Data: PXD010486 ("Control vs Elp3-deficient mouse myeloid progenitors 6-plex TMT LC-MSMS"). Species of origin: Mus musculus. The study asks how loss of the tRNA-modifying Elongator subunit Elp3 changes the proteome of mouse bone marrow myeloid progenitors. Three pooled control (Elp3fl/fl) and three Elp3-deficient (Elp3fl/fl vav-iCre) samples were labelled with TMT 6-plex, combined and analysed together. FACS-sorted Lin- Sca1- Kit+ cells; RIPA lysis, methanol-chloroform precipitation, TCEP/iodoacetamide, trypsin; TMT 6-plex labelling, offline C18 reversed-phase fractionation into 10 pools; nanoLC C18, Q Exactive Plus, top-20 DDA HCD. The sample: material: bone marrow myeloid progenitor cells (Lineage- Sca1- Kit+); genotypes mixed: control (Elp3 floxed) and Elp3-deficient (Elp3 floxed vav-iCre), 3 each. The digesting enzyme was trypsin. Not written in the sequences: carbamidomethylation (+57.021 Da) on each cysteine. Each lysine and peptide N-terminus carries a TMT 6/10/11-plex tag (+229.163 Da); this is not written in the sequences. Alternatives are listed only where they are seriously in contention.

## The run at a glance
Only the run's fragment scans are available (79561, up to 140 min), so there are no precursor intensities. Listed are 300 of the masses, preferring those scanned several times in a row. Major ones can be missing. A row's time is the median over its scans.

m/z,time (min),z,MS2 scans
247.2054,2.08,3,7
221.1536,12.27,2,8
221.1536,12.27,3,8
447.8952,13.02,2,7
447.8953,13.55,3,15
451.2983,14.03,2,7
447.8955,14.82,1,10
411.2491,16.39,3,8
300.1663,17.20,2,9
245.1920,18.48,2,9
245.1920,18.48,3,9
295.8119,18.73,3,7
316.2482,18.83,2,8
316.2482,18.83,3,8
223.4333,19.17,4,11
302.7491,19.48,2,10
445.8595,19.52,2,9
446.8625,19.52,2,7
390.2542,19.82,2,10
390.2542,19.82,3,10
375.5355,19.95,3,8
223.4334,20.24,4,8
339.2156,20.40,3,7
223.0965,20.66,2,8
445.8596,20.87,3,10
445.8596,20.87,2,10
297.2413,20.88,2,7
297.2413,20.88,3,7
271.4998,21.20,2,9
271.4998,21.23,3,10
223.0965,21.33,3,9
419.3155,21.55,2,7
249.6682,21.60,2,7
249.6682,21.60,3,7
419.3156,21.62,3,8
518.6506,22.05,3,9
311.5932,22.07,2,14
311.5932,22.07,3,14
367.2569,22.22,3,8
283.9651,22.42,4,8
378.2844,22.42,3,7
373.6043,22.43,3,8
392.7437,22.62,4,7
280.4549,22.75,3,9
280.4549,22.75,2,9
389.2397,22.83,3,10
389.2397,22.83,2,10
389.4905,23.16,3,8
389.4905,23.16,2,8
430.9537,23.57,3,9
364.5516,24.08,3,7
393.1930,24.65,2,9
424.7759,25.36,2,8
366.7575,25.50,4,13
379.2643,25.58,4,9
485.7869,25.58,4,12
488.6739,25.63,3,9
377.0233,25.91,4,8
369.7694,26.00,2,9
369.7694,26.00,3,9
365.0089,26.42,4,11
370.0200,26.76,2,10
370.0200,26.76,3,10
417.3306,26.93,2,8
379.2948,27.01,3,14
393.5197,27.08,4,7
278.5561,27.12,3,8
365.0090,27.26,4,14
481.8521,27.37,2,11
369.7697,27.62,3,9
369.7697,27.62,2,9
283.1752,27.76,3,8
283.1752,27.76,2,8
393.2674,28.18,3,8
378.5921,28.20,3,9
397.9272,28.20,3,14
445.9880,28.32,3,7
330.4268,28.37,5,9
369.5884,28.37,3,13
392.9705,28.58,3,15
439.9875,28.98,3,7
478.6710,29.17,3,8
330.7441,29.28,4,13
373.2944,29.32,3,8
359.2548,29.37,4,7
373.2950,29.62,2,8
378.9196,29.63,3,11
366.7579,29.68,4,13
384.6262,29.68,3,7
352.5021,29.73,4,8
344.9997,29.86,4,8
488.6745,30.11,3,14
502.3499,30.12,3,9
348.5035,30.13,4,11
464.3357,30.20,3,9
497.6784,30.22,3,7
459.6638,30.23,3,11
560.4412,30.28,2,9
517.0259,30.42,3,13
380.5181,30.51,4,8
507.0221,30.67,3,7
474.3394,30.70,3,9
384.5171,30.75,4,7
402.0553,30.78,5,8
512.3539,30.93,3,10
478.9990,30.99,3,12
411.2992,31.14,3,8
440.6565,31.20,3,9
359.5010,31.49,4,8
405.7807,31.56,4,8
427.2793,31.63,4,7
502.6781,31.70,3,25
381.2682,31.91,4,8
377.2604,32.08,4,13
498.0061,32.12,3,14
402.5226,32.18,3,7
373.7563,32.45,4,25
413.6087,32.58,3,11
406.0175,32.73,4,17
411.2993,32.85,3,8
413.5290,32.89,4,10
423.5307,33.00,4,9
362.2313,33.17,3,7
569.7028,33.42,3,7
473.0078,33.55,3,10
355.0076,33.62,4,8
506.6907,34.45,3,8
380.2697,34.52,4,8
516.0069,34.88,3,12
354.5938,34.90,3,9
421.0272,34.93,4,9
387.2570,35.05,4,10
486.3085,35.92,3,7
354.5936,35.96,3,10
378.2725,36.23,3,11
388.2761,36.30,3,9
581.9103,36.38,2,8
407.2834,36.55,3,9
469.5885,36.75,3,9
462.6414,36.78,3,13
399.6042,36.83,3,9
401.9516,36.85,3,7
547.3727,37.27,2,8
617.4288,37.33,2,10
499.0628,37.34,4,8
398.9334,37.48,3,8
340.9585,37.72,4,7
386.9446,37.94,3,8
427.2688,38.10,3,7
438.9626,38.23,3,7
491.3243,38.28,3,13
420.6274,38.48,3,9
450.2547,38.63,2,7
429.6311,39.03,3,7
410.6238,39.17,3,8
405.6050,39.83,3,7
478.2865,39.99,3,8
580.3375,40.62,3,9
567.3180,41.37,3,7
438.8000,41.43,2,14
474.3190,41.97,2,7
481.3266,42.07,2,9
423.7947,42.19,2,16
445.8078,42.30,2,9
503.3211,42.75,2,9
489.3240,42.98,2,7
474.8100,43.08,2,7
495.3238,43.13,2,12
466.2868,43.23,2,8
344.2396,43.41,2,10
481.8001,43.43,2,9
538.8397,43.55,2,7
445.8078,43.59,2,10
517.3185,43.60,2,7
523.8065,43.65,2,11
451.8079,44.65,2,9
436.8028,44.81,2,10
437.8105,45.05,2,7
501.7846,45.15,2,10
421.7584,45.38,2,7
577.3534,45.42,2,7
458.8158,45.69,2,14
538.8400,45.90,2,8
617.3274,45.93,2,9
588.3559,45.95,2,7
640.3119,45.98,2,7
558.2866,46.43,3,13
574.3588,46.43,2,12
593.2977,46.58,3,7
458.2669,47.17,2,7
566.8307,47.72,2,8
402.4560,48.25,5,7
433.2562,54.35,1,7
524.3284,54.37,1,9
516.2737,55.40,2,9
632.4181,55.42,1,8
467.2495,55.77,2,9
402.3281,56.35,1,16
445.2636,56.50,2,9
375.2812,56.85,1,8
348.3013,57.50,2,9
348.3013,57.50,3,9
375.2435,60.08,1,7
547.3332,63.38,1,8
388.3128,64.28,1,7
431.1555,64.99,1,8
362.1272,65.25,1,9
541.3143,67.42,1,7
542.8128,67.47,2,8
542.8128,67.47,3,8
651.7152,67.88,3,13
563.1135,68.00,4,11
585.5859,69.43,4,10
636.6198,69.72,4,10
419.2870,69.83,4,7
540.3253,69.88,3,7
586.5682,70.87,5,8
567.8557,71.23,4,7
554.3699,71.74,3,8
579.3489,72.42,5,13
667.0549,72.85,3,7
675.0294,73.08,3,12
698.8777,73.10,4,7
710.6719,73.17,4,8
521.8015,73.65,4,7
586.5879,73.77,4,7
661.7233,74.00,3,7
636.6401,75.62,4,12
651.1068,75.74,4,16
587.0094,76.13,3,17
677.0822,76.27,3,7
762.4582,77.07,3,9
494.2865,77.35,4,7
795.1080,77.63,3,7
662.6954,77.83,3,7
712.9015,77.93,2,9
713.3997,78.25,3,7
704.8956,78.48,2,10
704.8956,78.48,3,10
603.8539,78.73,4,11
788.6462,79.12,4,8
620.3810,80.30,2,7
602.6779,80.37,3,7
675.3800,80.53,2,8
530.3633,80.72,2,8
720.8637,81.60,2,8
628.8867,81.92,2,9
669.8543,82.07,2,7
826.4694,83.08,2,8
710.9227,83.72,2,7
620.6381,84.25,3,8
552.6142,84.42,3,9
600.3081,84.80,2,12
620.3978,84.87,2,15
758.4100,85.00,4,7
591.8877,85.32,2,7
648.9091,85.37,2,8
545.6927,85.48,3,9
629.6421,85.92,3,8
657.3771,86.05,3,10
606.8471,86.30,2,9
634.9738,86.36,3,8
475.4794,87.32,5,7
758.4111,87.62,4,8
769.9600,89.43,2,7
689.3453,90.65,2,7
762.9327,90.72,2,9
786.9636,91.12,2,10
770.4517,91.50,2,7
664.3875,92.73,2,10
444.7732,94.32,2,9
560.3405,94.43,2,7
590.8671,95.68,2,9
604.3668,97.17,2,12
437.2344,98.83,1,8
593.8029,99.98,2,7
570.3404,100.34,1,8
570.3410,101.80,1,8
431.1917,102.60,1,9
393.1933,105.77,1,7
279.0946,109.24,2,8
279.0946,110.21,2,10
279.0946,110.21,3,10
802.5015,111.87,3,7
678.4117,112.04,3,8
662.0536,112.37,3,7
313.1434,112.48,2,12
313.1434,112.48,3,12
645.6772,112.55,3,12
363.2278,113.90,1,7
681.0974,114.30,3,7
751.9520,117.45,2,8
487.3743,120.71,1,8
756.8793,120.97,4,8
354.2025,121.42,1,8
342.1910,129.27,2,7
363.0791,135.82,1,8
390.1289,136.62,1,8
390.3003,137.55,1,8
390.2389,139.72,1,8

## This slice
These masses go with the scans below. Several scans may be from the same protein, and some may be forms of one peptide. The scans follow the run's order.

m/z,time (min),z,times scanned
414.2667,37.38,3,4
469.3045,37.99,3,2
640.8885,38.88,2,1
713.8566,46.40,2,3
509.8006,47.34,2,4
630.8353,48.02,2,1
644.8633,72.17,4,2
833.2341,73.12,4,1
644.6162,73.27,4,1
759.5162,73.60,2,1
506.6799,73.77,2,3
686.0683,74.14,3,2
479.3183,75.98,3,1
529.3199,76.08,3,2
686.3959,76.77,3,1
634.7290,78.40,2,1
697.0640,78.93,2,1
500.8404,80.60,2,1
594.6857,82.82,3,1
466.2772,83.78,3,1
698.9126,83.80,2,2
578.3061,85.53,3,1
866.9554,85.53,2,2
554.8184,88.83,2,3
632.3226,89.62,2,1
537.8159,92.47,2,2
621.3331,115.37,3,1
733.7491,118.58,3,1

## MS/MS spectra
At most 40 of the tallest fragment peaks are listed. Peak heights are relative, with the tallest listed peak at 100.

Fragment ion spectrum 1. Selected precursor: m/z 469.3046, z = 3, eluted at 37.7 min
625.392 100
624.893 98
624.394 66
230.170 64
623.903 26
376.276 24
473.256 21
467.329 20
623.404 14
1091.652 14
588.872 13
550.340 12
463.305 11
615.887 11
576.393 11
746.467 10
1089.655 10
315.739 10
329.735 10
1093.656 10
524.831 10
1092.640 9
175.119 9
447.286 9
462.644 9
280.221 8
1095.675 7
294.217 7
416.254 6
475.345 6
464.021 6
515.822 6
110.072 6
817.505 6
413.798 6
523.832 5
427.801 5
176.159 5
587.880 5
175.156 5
Fragment annotation: 376.276 -> y1 | 475.345 -> y2 | 576.393 -> y3 | 467.329 -> y4(2+) | 473.256 -> b3 | 515.822 -> b6(2+) | 463.305 -> precursor-18(3+) | 230.170 -> cleaved tag
Likeliest peptide: GADKTVK
Confidence in the match: 90%
From: Myotrophin (Mtpn, P62774)

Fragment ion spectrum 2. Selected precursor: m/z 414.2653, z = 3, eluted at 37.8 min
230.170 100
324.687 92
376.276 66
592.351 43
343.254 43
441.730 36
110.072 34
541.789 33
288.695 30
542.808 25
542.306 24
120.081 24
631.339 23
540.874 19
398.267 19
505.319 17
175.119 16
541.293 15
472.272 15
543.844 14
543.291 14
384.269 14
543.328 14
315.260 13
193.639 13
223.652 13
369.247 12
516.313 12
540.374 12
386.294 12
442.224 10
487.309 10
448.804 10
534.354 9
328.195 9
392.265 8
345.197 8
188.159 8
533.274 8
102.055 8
Fragment annotation: no ion series assigned
Likeliest peptide: no peptide assigned

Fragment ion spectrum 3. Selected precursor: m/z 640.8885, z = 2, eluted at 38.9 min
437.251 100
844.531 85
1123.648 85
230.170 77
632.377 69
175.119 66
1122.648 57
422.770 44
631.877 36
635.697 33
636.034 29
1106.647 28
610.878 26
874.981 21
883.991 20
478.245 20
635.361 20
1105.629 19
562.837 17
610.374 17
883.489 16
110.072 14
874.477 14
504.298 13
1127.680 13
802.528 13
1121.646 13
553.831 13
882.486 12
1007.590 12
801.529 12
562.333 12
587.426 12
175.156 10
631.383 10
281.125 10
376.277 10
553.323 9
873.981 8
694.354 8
Fragment annotation: 175.119 -> y1 | 437.251 -> y3 | 694.354 -> y6 | 587.426 -> b1 | 844.531 -> b4 | 422.770 -> b4(2+) | 1007.590 -> b5 | 504.298 -> b5(2+) | 1106.647 -> b6 | 553.831 -> b6(2+) | 631.877 -> precursor-18(2+) | 632.377 -> precursor-17(2+) | 230.170 -> cleaved tag
Likeliest peptide: KAADYVR
Confidence in the match: 80%
Competing matches: other, probability 20%
From: Mitochondrial pyruvate carrier 1 (Mpc1, P63030), if the peptide is right

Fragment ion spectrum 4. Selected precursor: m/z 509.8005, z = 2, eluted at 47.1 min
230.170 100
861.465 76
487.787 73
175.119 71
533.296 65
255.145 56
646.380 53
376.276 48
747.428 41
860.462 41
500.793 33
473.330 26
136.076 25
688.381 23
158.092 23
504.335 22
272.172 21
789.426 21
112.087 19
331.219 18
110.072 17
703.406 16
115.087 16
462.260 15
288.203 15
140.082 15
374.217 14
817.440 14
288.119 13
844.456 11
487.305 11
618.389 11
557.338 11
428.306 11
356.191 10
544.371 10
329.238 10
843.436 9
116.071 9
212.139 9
Fragment annotation: 175.119 -> y1 | 272.172 -> y2 | 557.338 -> y5 | 688.381 -> y6 | 331.219 -> b1 | 462.260 -> b2 | 533.296 -> b3 | 646.380 -> b4 | 747.428 -> b5 | 158.092 -> y1-17 | 255.145 -> y2-17 | 356.191 -> y3-17 | 618.389 -> a4 | 500.793 -> precursor-18(2+) | 112.087 -> imm R-17 | 230.170 -> cleaved tag
Likeliest peptide: TMAITPR
Confidence in the match: 99%
From: Cytoplasmic dynein 1 heavy chain 1 (Dync1h1, Q9JHU4)

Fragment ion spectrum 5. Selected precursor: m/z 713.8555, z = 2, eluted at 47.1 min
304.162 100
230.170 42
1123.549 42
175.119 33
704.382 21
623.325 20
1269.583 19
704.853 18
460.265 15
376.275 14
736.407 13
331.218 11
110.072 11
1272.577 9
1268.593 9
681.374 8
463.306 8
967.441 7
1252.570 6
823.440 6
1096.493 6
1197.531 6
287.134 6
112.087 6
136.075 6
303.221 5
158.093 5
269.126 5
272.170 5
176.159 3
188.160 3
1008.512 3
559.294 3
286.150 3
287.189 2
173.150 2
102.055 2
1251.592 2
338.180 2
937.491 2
Fragment annotation: 175.119 -> y1 | 304.162 -> y2 | 967.441 -> y8 | 1096.493 -> y9 | 331.218 -> b1 | 460.265 -> b2 | 623.325 -> b3 | 736.407 -> b4 | 823.440 -> b5 | 937.491 -> b6 | 1008.512 -> b7 | 1123.549 -> b8 | 158.093 -> y1-17 | 286.150 -> y2-18 | 287.134 -> y2-17 | 303.221 -> a1 | 704.853 -> precursor-18(2+) | 102.055 -> imm E | 112.087 -> imm R-17 | 136.075 -> imm Y | 230.170 -> cleaved tag
Likeliest peptide: TEYLSNADER
Confidence in the match: 99%
From: Cytoplasmic dynein 1 heavy chain 1 (Dync1h1, Q9JHU4)

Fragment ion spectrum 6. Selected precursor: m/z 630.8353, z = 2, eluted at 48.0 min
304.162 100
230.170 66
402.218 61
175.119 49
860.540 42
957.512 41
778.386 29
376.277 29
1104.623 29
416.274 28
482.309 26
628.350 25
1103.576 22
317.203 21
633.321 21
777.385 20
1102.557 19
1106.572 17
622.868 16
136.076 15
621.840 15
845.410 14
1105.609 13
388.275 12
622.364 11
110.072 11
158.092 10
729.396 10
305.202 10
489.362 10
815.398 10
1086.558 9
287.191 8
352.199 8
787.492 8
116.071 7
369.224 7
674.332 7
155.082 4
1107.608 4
Fragment annotation: 175.119 -> y1 | 304.162 -> y2 | 633.321 -> y5 | 845.410 -> y7 | 317.203 -> b1 | 416.274 -> b2 | 628.350 -> b4 | 729.396 -> b5 | 957.512 -> b7 | 1086.558 -> b8 | 158.092 -> y1-17 | 388.275 -> a2 | 621.840 -> precursor-18(2+) | 230.170 -> cleaved tag
Likeliest peptide: SVPDTIDER
Confidence in the match: 99%
From: Plastin-2 (Lcp1, Q61233) (or a close relative)

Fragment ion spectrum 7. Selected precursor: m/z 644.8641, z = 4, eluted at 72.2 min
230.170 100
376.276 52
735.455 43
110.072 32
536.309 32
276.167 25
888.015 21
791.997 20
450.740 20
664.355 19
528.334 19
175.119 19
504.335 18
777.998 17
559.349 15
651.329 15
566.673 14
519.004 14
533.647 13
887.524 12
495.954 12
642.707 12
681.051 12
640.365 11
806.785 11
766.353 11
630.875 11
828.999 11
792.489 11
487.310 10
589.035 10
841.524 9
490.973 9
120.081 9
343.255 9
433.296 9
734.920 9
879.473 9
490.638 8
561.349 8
Fragment annotation: 376.276 -> y1 | 536.309 -> y2 | 651.329 -> y3 | 766.353 -> y4 | 450.740 -> b6(2+) | 495.954 -> b9(3+) | 533.647 -> b10(3+) | 566.673 -> b11(3+) | 642.707 -> b13(3+) | 681.051 -> b14(3+) | 734.920 -> b9-17(2+) | 640.365 -> precursor-18(4+) | 230.170 -> cleaved tag
Likeliest peptide: NRTPSDVKELVLDN(deam)CK
Confidence in the match: 99%
From: Acidic leucine-rich nuclear phosphoprotein 32 family member A (Anp32a, O35381)

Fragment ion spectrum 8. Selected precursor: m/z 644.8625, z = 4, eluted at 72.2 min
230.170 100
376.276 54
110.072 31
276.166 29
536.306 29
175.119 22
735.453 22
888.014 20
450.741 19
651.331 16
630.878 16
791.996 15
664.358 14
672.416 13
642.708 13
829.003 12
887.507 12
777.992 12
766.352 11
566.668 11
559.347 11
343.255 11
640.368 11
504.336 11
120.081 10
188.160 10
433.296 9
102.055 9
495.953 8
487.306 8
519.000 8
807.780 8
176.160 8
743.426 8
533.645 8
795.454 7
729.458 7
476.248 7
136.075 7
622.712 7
Same precursor as scan 7 and at about the same time. Recurring here: scan 7's b9(3+), b10(3+), b11(3+), b13(3+), y1, y2, y3 and y4.
Fragment annotation: 376.276 -> y1 | 536.306 -> y2 | 651.331 -> y3 | 766.352 -> y4 | 450.741 -> b6(2+) | 743.426 -> b9(2+) | 495.953 -> b9(3+) | 533.645 -> b10(3+) | 566.668 -> b11(3+) | 642.708 -> b13(3+) | 640.368 -> precursor-18(4+) | 102.055 -> imm E | 230.170 -> cleaved tag
Likeliest peptide: NRTPSDVKELVLDN(deam)CK
Confidence in the match: 99%
From: Acidic leucine-rich nuclear phosphoprotein 32 family member A (Anp32a, O35381)

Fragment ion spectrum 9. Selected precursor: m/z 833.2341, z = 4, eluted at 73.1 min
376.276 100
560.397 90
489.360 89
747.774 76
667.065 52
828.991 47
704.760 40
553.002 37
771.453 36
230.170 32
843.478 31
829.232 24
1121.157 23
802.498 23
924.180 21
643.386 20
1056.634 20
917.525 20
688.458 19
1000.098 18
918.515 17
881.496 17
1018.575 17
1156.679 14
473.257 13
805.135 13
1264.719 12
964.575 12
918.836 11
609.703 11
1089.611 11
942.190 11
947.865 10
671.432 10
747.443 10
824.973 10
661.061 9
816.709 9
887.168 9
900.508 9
Fragment annotation: 376.276 -> y1 | 489.360 -> y2 | 560.397 -> y3 | 688.458 -> y4 | 802.498 -> y5 | 917.525 -> y6 | 1018.575 -> y7 | 1089.611 -> y8 | 473.257 -> b3 | 828.991 -> b10(2+) | 553.002 -> b10(3+) | 609.703 -> b12(3+) | 964.575 -> b13(2+) | 643.386 -> b13(3+) | 1000.098 -> b14(2+) | 667.065 -> b14(3+) | 1056.634 -> b15(2+) | 704.760 -> b15(3+) | 1121.157 -> b16(2+) | 747.774 -> b16(3+) | 1156.679 -> b17(2+) | 771.453 -> b17(3+) | 805.135 -> b18(3+) | 1264.719 -> b19(2+) | 843.478 -> b19(3+) | 881.496 -> b20(3+) | 924.180 -> b21(3+) | 947.865 -> b22(3+) | 671.432 -> y4-17 | 900.508 -> y6-17 | 230.170 -> cleaved tag
Likeliest peptide: GADKTVKGPDGLTALEATDNQAIK
Confidence in the match: 99%
From: Myotrophin (Mtpn, P62774)

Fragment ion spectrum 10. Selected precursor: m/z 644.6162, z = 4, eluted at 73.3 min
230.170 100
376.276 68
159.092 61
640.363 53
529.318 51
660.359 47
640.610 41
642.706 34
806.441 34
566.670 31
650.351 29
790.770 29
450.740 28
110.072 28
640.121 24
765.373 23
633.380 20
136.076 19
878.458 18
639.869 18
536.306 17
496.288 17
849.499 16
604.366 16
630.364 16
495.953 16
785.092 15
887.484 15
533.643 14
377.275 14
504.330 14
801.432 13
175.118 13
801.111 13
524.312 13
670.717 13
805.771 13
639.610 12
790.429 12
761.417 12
Relative to scan 8, this peptide measures about 0.99 Da lighter. The peaks in common include scan 8's b6(2+), b9(3+), b10(3+), b11(3+), b13(3+), y1 and y2. Moved by the same mass: scan 8's y3 to 650.351, y4 to 765.373.
Fragment annotation: 376.276 -> y1 | 536.306 -> y2 | 650.351 -> y3 | 765.373 -> y4 | 878.458 -> y5 | 450.740 -> b6(2+) | 495.953 -> b9(3+) | 533.643 -> b10(3+) | 849.499 -> b11(2+) | 566.670 -> b11(3+) | 604.366 -> b12(3+) | 642.706 -> b13(3+) | 640.121 -> precursor-18(4+) | 640.363 -> precursor-17(4+) | 230.170 -> cleaved tag | 496.288 -> b9(3+) isotope | 640.610 -> precursor-17(4+) isotope
Likeliest peptide: NRTPSDVKELVLDNCK
Confidence in the match: 99%
From: Acidic leucine-rich nuclear phosphoprotein 32 family member A (Anp32a, O35381)

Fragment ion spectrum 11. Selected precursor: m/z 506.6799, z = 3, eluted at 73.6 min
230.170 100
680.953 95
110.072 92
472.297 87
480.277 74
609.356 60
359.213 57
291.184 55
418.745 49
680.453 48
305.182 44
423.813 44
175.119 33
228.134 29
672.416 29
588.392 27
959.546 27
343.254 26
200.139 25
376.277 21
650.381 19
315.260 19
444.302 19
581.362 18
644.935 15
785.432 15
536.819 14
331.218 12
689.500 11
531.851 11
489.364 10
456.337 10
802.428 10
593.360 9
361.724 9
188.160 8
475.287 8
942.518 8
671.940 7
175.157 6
Fragment annotation: 376.277 -> y1 | 489.364 -> y2 | 423.813 -> y3(2+) | 531.851 -> y5(2+) | 588.392 -> y6(2+) | 343.254 -> b1 | 456.337 -> b2 | 672.416 -> b4 | 315.260 -> a1 | 230.170 -> cleaved tag
Likeliest peptide: ILTDKLK
Confidence in the match: 95%
From: Tropomyosin alpha-3 chain (Tpm3, P21107)

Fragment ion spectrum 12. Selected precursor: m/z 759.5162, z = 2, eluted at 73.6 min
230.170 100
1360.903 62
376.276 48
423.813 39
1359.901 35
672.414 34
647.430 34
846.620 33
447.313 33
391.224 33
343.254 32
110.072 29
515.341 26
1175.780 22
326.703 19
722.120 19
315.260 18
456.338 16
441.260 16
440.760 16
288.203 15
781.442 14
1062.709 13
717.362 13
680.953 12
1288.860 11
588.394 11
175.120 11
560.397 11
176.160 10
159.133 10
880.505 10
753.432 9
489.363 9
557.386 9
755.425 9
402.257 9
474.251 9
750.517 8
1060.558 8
The same neutral mass as scan 11, in a different charge state and at about the same time. Shared peaks include that scan's b1, b2, b4, y1, y2 and y6(2+).
Fragment annotation: 376.276 -> y1 | 489.363 -> y2 | 846.620 -> y3 | 1175.780 -> y6 | 588.394 -> y6(2+) | 343.254 -> b1 | 456.338 -> b2 | 557.386 -> b3 | 672.414 -> b4 | 515.341 -> b5(2+) | 315.260 -> a1 | 750.517 -> precursor-18(2+) | 230.170 -> cleaved tag
Likeliest peptide: ILTDKLK
Confidence in the match: 99%
From: Tropomyosin alpha-3 chain (Tpm3, P21107)

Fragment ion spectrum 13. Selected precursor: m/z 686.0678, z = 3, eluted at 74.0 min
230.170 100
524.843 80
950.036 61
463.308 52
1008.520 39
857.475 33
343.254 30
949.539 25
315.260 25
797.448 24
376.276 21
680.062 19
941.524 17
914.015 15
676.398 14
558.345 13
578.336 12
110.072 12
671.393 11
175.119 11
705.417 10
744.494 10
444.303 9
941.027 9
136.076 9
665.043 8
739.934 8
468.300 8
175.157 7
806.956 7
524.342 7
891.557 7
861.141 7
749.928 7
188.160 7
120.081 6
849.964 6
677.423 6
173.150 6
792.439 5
Fragment annotation: 376.276 -> y1 | 463.308 -> y2 | 578.336 -> y3 | 468.300 -> y4(2+) | 524.843 -> y5(2+) | 676.398 -> y8(2+) | 749.928 -> y9(2+) | 806.956 -> y10(2+) | 857.475 -> y11(2+) | 343.254 -> b1 | 444.303 -> b2 | 558.345 -> b3 | 705.417 -> b4 | 792.439 -> b5 | 1008.520 -> b7 | 739.934 -> b9(2+) | 797.448 -> b10(2+) | 315.260 -> a1 | 677.423 -> a4 | 680.062 -> precursor-18(3+) | 120.081 -> imm F | 230.170 -> cleaved tag
Likeliest peptide: ITNFSTDIKDSK
Confidence in the match: 99%
From: Plastin-2 (Lcp1, Q61233)

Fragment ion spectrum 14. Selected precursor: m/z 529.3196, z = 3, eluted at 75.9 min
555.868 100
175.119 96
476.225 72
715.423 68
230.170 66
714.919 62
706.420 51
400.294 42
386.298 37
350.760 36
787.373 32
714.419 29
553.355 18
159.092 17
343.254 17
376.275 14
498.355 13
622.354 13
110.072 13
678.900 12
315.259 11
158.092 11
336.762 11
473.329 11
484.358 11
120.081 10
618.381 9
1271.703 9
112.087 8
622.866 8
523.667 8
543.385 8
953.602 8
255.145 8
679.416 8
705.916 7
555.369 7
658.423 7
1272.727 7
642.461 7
Fragment annotation: 175.119 -> y1 | 476.225 -> y3 | 787.373 -> y6 | 622.354 -> y8(2+) | 343.254 -> b1 | 350.760 -> b2(2+) | 400.294 -> b3(2+) | 498.355 -> b5(2+) | 555.868 -> b6(2+) | 706.420 -> b8(2+) | 158.092 -> y1-17 | 315.259 -> a1 | 112.087 -> imm R-17 | 159.092 -> imm W | 230.170 -> cleaved tag
Likeliest peptide: IKVPVDWN(deam)R
Confidence in the match: 98%
From: Plastin-2 (Lcp1, Q61233)

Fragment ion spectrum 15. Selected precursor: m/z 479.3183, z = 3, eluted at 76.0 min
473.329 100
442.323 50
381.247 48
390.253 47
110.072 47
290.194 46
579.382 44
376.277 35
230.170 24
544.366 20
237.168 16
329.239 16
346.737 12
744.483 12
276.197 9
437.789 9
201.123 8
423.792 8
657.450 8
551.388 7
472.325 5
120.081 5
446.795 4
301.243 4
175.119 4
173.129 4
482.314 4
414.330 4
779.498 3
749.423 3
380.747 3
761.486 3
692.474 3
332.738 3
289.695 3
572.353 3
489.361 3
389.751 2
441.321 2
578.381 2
Fragment annotation: 376.277 -> y1 | 473.329 -> y2 | 237.168 -> y2(2+) | 544.366 -> y3 | 657.450 -> y4 | 744.483 -> y5 | 329.239 -> b1 | 442.323 -> b2 | 579.382 -> b3 | 290.194 -> b3(2+) | 346.737 -> b4(2+) | 779.498 -> b5 | 390.253 -> b5(2+) | 446.795 -> b6(2+) | 482.314 -> b7(2+) | 761.486 -> b5-18 | 381.247 -> b5-18(2+) | 437.789 -> b6-18(2+) | 301.243 -> a1 | 414.330 -> a2 | 551.388 -> a3 | 173.129 -> int. LS-28 | 201.123 -> int. LS | 110.072 -> imm H | 230.170 -> cleaved tag
Likeliest peptide: VIHLSLAPK
Confidence in the match: 99%
From: Protein RRP5 homolog (Pdcd11, Q6NS46)

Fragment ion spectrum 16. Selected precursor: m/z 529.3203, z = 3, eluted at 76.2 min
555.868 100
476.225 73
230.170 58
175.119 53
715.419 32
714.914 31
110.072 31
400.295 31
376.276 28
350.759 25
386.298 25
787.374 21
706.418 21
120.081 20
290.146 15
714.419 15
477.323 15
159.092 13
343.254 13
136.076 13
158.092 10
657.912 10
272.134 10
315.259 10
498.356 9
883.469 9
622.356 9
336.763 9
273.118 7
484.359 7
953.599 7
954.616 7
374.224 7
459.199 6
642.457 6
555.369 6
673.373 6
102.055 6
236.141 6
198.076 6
The same precursor as scan 14 and at about the same time. Recurring here: that scan's b3(2+), b5(2+), b6(2+), b8(2+), y1, y3, y6 and y8(2+).
Fragment annotation: 175.119 -> y1 | 290.146 -> y2 | 476.225 -> y3 | 787.374 -> y6 | 622.356 -> y8(2+) | 343.254 -> b1 | 350.759 -> b2(2+) | 400.295 -> b3(2+) | 498.356 -> b5(2+) | 555.868 -> b6(2+) | 706.418 -> b8(2+) | 158.092 -> y1-17 | 272.134 -> y2-18 | 273.118 -> y2-17 | 459.199 -> y3-17 | 315.259 -> a1 | 159.092 -> imm W | 230.170 -> cleaved tag
Likeliest peptide: IKVPVDWN(deam)R
Confidence in the match: 99%
From: Plastin-2 (Lcp1, Q61233)

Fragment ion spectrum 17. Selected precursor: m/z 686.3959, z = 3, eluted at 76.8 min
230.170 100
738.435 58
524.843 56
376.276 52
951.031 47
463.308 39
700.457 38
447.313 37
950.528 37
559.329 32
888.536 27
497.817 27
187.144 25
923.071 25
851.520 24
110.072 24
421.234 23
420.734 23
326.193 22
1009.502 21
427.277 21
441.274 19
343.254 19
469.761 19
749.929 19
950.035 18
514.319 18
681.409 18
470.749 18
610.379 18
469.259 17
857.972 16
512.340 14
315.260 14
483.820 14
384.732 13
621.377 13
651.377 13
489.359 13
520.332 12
Compared with scan 13, this peptide measures about 0.98 Da heavier. Shared peaks include scan 13's b1, y1, y2, y5(2+) and y9(2+). Moved by the same mass, divided by the ion's charge: scan 13's b3 to 559.329, b7 to 1009.502, y11(2+) to 857.972.
Fragment annotation: 376.276 -> y1 | 463.308 -> y2 | 524.843 -> y5(2+) | 749.929 -> y9(2+) | 857.972 -> y11(2+) | 343.254 -> b1 | 559.329 -> b3 | 1009.502 -> b7 | 315.260 -> a1 | 230.170 -> cleaved tag
Likeliest peptide: ITN(deam)FSTDIKDSK
Confidence in the match: 60%
Competing matches: other, probability 40%
From: Plastin-2 (Lcp1, Q61233), if the peptide is right

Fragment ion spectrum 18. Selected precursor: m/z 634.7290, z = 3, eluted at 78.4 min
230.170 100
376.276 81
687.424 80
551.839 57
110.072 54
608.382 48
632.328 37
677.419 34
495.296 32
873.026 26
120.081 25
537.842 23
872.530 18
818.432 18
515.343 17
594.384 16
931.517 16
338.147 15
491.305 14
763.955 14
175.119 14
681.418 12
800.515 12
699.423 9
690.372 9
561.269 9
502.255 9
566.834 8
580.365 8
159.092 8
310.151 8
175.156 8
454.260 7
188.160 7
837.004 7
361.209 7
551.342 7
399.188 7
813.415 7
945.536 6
Fragment annotation: 376.276 -> y1 | 491.305 -> y2 | 687.424 -> y4 | 800.515 -> y5 | 361.209 -> b1 | 632.328 -> b4 | 495.296 -> b5(2+) | 551.839 -> b6(2+) | 608.382 -> b7(2+) | 763.955 -> b10(2+) | 230.170 -> cleaved tag
Likeliest peptide: MGVDKIIPVDK
Confidence in the match: 99%
From: Microtubule-associated protein RP/EB family member 1 (Mapre1, Q61166)

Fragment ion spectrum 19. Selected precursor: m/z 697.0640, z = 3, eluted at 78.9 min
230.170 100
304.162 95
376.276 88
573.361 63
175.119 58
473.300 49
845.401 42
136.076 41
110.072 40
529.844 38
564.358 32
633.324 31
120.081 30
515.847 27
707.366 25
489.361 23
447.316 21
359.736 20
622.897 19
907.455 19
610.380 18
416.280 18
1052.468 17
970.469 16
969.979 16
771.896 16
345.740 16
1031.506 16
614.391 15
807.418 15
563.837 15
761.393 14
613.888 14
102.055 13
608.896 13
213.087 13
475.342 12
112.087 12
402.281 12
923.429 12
Against scan 6, this peptide measures about 828.51 Da heavier. Recurring here: scan 6's y1, y2, y5 and y7.
Fragment annotation: 175.119 -> y1 | 304.162 -> y2 | 633.324 -> y5 | 845.401 -> y7 | 1031.506 -> y9 | 359.736 -> b2(2+) | 416.280 -> b3(2+) | 473.300 -> b4(2+) | 529.844 -> b5(2+) | 573.361 -> b6(2+) | 622.897 -> b7(2+) | 564.358 -> b6-18(2+) | 613.888 -> b7-18(2+) | 213.087 -> int. PD | 102.055 -> imm E | 112.087 -> imm R-17 | 230.170 -> cleaved tag | 614.391 -> b7-18(2+) isotope
Likeliest peptide: KMINLSVPDTIDER
Confidence in the match: 99%
From: Plastin-2 (Lcp1, Q61233) (or a close relative)

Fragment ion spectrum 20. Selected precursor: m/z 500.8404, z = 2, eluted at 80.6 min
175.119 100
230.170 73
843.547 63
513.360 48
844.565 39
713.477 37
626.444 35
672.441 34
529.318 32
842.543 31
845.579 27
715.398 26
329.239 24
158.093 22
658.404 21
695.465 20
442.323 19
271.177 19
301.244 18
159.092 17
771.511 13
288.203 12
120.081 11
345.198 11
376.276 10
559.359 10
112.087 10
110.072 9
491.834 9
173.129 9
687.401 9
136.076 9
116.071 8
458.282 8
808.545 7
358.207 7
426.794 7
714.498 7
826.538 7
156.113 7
Fragment annotation: 175.119 -> y1 | 288.203 -> y2 | 559.359 -> y5 | 672.441 -> y6 | 329.239 -> b1 | 442.323 -> b2 | 513.360 -> b3 | 626.444 -> b4 | 713.477 -> b5 | 158.093 -> y1-17 | 271.177 -> y2-17 | 358.207 -> y3-17 | 695.465 -> b5-18 | 808.545 -> b6-18 | 301.244 -> a1 | 491.834 -> precursor-18(2+) | 112.087 -> imm R-17 | 230.170 -> cleaved tag
Likeliest peptide: VLALSLR
Confidence in the match: 99%
From: Protein RRP5 homolog (Pdcd11, Q6NS46) (or a close relative)

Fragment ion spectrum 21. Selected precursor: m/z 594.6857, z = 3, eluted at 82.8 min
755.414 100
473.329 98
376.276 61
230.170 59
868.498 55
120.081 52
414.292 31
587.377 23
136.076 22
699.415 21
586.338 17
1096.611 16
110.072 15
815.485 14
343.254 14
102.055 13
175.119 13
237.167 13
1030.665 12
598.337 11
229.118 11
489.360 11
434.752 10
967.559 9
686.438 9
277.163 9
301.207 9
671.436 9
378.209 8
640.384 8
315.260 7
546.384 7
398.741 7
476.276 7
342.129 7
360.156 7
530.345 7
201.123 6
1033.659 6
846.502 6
Fragment annotation: 376.276 -> y1 | 473.329 -> y2 | 237.167 -> y2(2+) | 587.377 -> y3 | 686.438 -> y4 | 815.485 -> y5 | 301.207 -> b1 | 414.292 -> b2 | 640.384 -> b4 | 755.414 -> b5 | 868.498 -> b6 | 967.559 -> b7 | 1096.611 -> b8 | 201.123 -> int. DL-28 | 229.118 -> int. DL | 342.129 -> int. PED | 102.055 -> imm E | 230.170 -> cleaved tag
Likeliest peptide: ALPEDLVEVNPK
Confidence in the match: 99%
From: Plastin-2 (Lcp1, Q61233)

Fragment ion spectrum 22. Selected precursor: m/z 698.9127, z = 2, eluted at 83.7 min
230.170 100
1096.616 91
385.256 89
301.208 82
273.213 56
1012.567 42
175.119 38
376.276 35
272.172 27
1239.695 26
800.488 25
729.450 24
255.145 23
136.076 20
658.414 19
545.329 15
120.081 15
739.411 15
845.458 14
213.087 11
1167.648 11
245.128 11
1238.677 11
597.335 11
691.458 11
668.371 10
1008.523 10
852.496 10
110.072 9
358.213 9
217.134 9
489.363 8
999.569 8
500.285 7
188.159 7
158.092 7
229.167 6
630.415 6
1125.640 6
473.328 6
Fragment annotation: 175.119 -> y1 | 272.172 -> y2 | 385.256 -> y3 | 500.285 -> y4 | 597.335 -> y5 | 668.371 -> y6 | 739.411 -> y7 | 852.496 -> y8 | 999.569 -> y9 | 1096.616 -> y10 | 301.208 -> b1 | 545.329 -> b3 | 658.414 -> b4 | 729.450 -> b5 | 800.488 -> b6 | 1012.567 -> b8 | 158.092 -> y1-17 | 255.145 -> y2-17 | 273.213 -> a1 | 630.415 -> a4 | 213.087 -> int. PD | 217.134 -> int. PF-28 | 245.128 -> int. PF | 358.213 -> int. PFL | 120.081 -> imm F | 230.170 -> cleaved tag
Likeliest peptide: APFLAAPDIPR
Confidence in the match: 99%
From: Adhesion G-protein coupled receptor G1 (Adgrg1, Q8K209)

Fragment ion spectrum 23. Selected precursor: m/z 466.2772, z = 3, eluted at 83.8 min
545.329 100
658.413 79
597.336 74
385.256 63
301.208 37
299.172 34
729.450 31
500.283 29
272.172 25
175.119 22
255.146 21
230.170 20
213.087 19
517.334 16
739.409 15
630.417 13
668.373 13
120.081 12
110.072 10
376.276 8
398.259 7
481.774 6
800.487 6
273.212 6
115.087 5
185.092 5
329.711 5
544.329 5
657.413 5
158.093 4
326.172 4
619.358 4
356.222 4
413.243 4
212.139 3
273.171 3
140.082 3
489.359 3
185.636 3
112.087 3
The same neutral mass as scan 22, at another charge and at about the same time. The peaks in common include scan 22's b6, y1, y2, y3, y4, y5, y6 and y7.
Fragment annotation: 175.119 -> y1 | 272.172 -> y2 | 385.256 -> y3 | 500.283 -> y4 | 597.336 -> y5 | 299.172 -> y5(2+) | 668.373 -> y6 | 739.409 -> y7 | 301.208 -> b1 | 398.259 -> b2 | 545.329 -> b3 | 658.413 -> b4 | 729.450 -> b5 | 800.487 -> b6 | 158.093 -> y1-17 | 255.146 -> y2-17 | 273.212 -> a1 | 517.334 -> a3 | 630.417 -> a4 | 185.092 -> int. PD-28 | 213.087 -> int. PD | 326.172 -> int. PDI | 112.087 -> imm R-17 | 120.081 -> imm F | 230.170 -> cleaved tag
Likeliest peptide: APFLAAPDIPR
Confidence in the match: 99%
From: Adhesion G-protein coupled receptor G1 (Adgrg1, Q8K209)

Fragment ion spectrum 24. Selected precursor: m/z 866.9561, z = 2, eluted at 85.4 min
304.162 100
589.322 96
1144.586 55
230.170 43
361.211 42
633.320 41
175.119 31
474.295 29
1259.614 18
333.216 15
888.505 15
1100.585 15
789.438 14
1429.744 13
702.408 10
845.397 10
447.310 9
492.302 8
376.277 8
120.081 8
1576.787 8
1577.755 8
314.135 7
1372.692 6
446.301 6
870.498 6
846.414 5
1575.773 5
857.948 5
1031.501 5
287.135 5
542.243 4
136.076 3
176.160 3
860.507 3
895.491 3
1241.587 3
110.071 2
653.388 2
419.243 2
Compared with scan 19, the neutral mass is about 356.27 Da lighter. Shared peaks include that scan's y1, y2, y5, y7 and y9.
Fragment annotation: 175.119 -> y1 | 304.162 -> y2 | 633.320 -> y5 | 845.397 -> y7 | 1031.501 -> y9 | 1144.586 -> y10 | 1259.614 -> y11 | 1372.692 -> y12 | 361.211 -> b1 | 474.295 -> b2 | 589.322 -> b3 | 702.408 -> b4 | 789.438 -> b5 | 888.505 -> b6 | 1100.585 -> b8 | 1429.744 -> b11 | 287.135 -> y2-17 | 870.498 -> b6-18 | 333.216 -> a1 | 446.301 -> a2 | 860.507 -> a6 | 857.948 -> precursor-18(2+) | 314.135 -> int. PDT | 542.243 -> int. PDTID | 230.170 -> cleaved tag
Likeliest peptide: MIN(deam)LSVPDTIDER
Confidence in the match: 99%
From: Plastin-2 (Lcp1, Q61233) (or a close relative)

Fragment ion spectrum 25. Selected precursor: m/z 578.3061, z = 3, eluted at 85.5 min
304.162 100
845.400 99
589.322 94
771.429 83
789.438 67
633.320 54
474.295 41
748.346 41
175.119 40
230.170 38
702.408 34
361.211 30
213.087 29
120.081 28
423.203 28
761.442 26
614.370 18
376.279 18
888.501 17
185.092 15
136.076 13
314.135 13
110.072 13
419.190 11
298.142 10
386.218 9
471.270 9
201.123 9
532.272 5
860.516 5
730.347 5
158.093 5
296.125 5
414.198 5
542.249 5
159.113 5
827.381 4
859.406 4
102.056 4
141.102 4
Same neutral mass as scan 24, at another charge and at about the same time. Shared peaks include that scan's b3, b4, b5, b6, y1, y2, y5 and y7.
Fragment annotation: 175.119 -> y1 | 304.162 -> y2 | 419.190 -> y3 | 532.272 -> y4 | 633.320 -> y5 | 748.346 -> y6 | 845.400 -> y7 | 423.203 -> y7(2+) | 361.211 -> b1 | 474.295 -> b2 | 589.322 -> b3 | 702.408 -> b4 | 789.438 -> b5 | 888.501 -> b6 | 158.093 -> y1-17 | 414.198 -> y7-18(2+) | 771.429 -> b5-18 | 761.442 -> a5 | 860.516 -> a6 | 185.092 -> int. PD-28 | 201.123 -> int. LS | 213.087 -> int. PD | 296.125 -> int. PDT-18 | 314.135 -> int. PDT | 542.249 -> int. PDTID | 102.056 -> imm E | 230.170 -> cleaved tag
Likeliest peptide: MIN(deam)LSVPDTIDER
Confidence in the match: 99%
From: Plastin-2 (Lcp1, Q61233) (or a close relative)

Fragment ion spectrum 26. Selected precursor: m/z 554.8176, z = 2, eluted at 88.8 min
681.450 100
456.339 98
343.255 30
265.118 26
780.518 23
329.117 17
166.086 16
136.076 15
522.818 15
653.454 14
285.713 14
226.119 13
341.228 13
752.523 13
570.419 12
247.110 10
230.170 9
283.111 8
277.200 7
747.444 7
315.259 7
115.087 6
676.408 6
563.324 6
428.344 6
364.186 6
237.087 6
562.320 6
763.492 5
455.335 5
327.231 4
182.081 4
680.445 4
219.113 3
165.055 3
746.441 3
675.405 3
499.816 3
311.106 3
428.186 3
Fragment annotation: 182.081 -> y1 | 329.117 -> y2 | 428.186 -> y3 | 343.255 -> b1 | 456.339 -> b2 | 681.450 -> b4 | 780.518 -> b5 | 265.118 -> y2-64 | 311.106 -> y2-18 | 364.186 -> y3-64 | 763.492 -> b5-17 | 315.259 -> a1 | 428.344 -> a2 | 653.454 -> a4 | 752.523 -> a5 | 522.818 -> precursor-64(2+) | 226.119 -> int. PQ | 247.110 -> int. VM(ox) | 136.076 -> imm Y | 230.170 -> cleaved tag
Likeliest peptide: LLPQVM(ox)Y
Confidence in the match: 99%
From: Acidic leucine-rich nuclear phosphoprotein 32 family member A (Anp32a, O35381)

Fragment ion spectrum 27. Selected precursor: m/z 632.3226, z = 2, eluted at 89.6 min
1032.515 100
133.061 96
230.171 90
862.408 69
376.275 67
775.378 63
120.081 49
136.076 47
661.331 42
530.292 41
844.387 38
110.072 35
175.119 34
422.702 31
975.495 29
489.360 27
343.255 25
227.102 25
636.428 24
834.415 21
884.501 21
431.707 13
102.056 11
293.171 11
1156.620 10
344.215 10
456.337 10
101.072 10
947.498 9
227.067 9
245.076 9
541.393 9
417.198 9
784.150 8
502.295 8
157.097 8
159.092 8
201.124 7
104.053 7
Fragment annotation: 133.061 -> y1 | 344.215 -> b1 | 530.292 -> b2 | 661.331 -> b3 | 775.378 -> b4 | 862.408 -> b5 | 975.495 -> b6 | 1032.515 -> b7 | 502.295 -> a2 | 834.415 -> a5 | 947.498 -> a6 | 157.097 -> int. GV | 201.124 -> int. SL | 104.053 -> imm M | 159.092 -> imm W | 230.171 -> cleaved tag
Likeliest peptide: NWMNSLGVN
Confidence in the match: 99%
From: Plastin-2 (Lcp1, Q61233) (or a close relative)

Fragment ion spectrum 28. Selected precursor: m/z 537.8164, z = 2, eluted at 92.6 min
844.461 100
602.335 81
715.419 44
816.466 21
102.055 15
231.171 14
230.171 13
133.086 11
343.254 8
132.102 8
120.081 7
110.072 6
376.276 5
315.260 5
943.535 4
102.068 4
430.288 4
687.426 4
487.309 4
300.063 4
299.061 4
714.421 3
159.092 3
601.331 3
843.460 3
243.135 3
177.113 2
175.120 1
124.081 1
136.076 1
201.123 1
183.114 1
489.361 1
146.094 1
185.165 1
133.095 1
Fragment annotation: 132.102 -> y1 | 231.171 -> y2 | 343.254 -> b1 | 430.288 -> b2 | 487.309 -> b3 | 602.335 -> b4 | 715.419 -> b5 | 844.461 -> b6 | 943.535 -> b7 | 315.260 -> a1 | 687.426 -> a5 | 816.466 -> a6 | 243.135 -> int. LE | 102.055 -> imm E | 230.171 -> cleaved tag
Likeliest peptide: ISGDLEVL
Confidence in the match: 99%
From: Acidic leucine-rich nuclear phosphoprotein 32 family member A (Anp32a, O35381) (or a close relative)

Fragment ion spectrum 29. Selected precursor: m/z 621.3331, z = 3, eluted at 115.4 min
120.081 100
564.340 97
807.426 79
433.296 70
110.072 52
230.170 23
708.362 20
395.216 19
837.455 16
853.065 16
Fragment annotation: 433.296 -> y2 | 564.340 -> y3 | 837.455 -> y5 | 708.362 -> b4 | 807.426 -> b5 | 120.081 -> imm F | 230.170 -> cleaved tag
Likeliest peptide: M(ox)VMTVFACLMGK
Confidence in the match: 60%
Competing matches: MVM(ox)TVFACLMGK, probability 30%
Too few site-determining ions to place the modification firmly.
From: Plastin-2 (Lcp1, Q61233) (or a close relative)

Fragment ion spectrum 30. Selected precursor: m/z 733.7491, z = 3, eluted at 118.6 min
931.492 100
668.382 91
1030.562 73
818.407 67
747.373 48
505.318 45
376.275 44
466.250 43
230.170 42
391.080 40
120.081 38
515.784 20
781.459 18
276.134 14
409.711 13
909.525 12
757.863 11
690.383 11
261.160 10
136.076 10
Fragment annotation: 376.275 -> y1 | 505.318 -> y2 | 668.382 -> y3 | 781.459 -> y4 | 909.525 -> y5 | 747.373 -> b5 | 818.407 -> b6 | 931.492 -> b7 | 1030.562 -> b8 | 261.160 -> int. IF | 276.134 -> int. FQ | 120.081 -> imm F | 136.076 -> imm Y | 230.170 -> cleaved tag
Likeliest peptide: SDLSDALVIFQLYEK
Confidence in the match: 99%
From: Plastin-2 (Lcp1, Q61233)

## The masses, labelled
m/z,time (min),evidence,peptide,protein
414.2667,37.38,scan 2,no label,-
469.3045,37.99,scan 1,GADKTVK,Mtpn
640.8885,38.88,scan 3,KAADYVR (uncertain),"Mpc1, if the peptide is right"
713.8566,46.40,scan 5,TEYLSNADER,Dync1h1
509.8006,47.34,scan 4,TMAITPR,Dync1h1
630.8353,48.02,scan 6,SVPDTIDER,Lcp1 (or a close relative)
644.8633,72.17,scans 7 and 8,NRTPSDVKELVLDN(deam)CK,Anp32a
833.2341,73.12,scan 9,GADKTVKGPDGLTALEATDNQAIK,Mtpn
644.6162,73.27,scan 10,NRTPSDVKELVLDNCK,Anp32a
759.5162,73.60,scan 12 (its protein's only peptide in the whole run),ILTDKLK,Tpm3 (rests on one peptide)
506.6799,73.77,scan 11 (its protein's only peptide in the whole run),ILTDKLK,Tpm3 (rests on one peptide)
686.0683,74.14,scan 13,ITNFSTDIKDSK,Lcp1
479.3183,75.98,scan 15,VIHLSLAPK,Pdcd11
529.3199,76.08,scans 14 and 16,IKVPVDWN(deam)R,Lcp1
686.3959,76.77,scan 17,ITN(deam)FSTDIKDSK (uncertain),"Lcp1, if the peptide is right"
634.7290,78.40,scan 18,MGVDKIIPVDK,Mapre1
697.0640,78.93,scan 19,KMINLSVPDTIDER,Lcp1 (or a close relative)
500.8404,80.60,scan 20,VLALSLR,Pdcd11 (or a close relative)
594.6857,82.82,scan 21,ALPEDLVEVNPK,Lcp1
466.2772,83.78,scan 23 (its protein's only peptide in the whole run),APFLAAPDIPR,Adgrg1 (rests on one peptide)
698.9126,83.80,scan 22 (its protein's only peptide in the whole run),APFLAAPDIPR,Adgrg1 (rests on one peptide)
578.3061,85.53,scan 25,MIN(deam)LSVPDTIDER,Lcp1 (or a close relative)
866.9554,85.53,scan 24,MIN(deam)LSVPDTIDER,Lcp1 (or a close relative)
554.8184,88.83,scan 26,LLPQVM(ox)Y,Anp32a
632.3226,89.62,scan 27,NWMNSLGVN,Lcp1 (or a close relative)
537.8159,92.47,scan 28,ISGDLEVL,Anp32a (or a close relative)
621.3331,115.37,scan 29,M(ox)VMTVFACLMGK (site uncertain),Lcp1 (or a close relative)
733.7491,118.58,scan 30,SDLSDALVIFQLYEK,Lcp1

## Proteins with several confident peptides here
- Scans 1 and 9: 2 peptides of Myotrophin (Mtpn, P62774). These scans cover residues 91-114 of its 118 residues.
- Scans 4 and 5: 2 peptides of Cytoplasmic dynein 1 heavy chain 1 (Dync1h1, Q9JHU4). These scans cover residues 3166-3172 and 3548-3557 of its 4644 residues.
- Scans 6, 13, 14, 16, 19, 21, 24, 25, 27, 29 and 30: 9 peptides of Plastin-2 (Lcp1, Q61233). These scans cover residues 165-178, 286-297, 402-410, 418-441 and 599-622 of its 627 residues. 5 of the peptides could also come from a close relative. Scan 17 may belong here too.
- Scans 7, 8, 10, 26 and 28: 3 peptides of Acidic leucine-rich nuclear phosphoprotein 32 family member A (Anp32a, O35381). These scans cover residues 13-28, 76-83 and 138-144 of its 247 residues. 1 of the peptides could also come from a close relative.
- Scans 15 and 20: 2 peptides of Protein RRP5 homolog (Pdcd11, Q6NS46). These scans cover residues 1303-1309 and 1812-1820 of its 1862 residues. 1 of the peptides could also come from a close relative.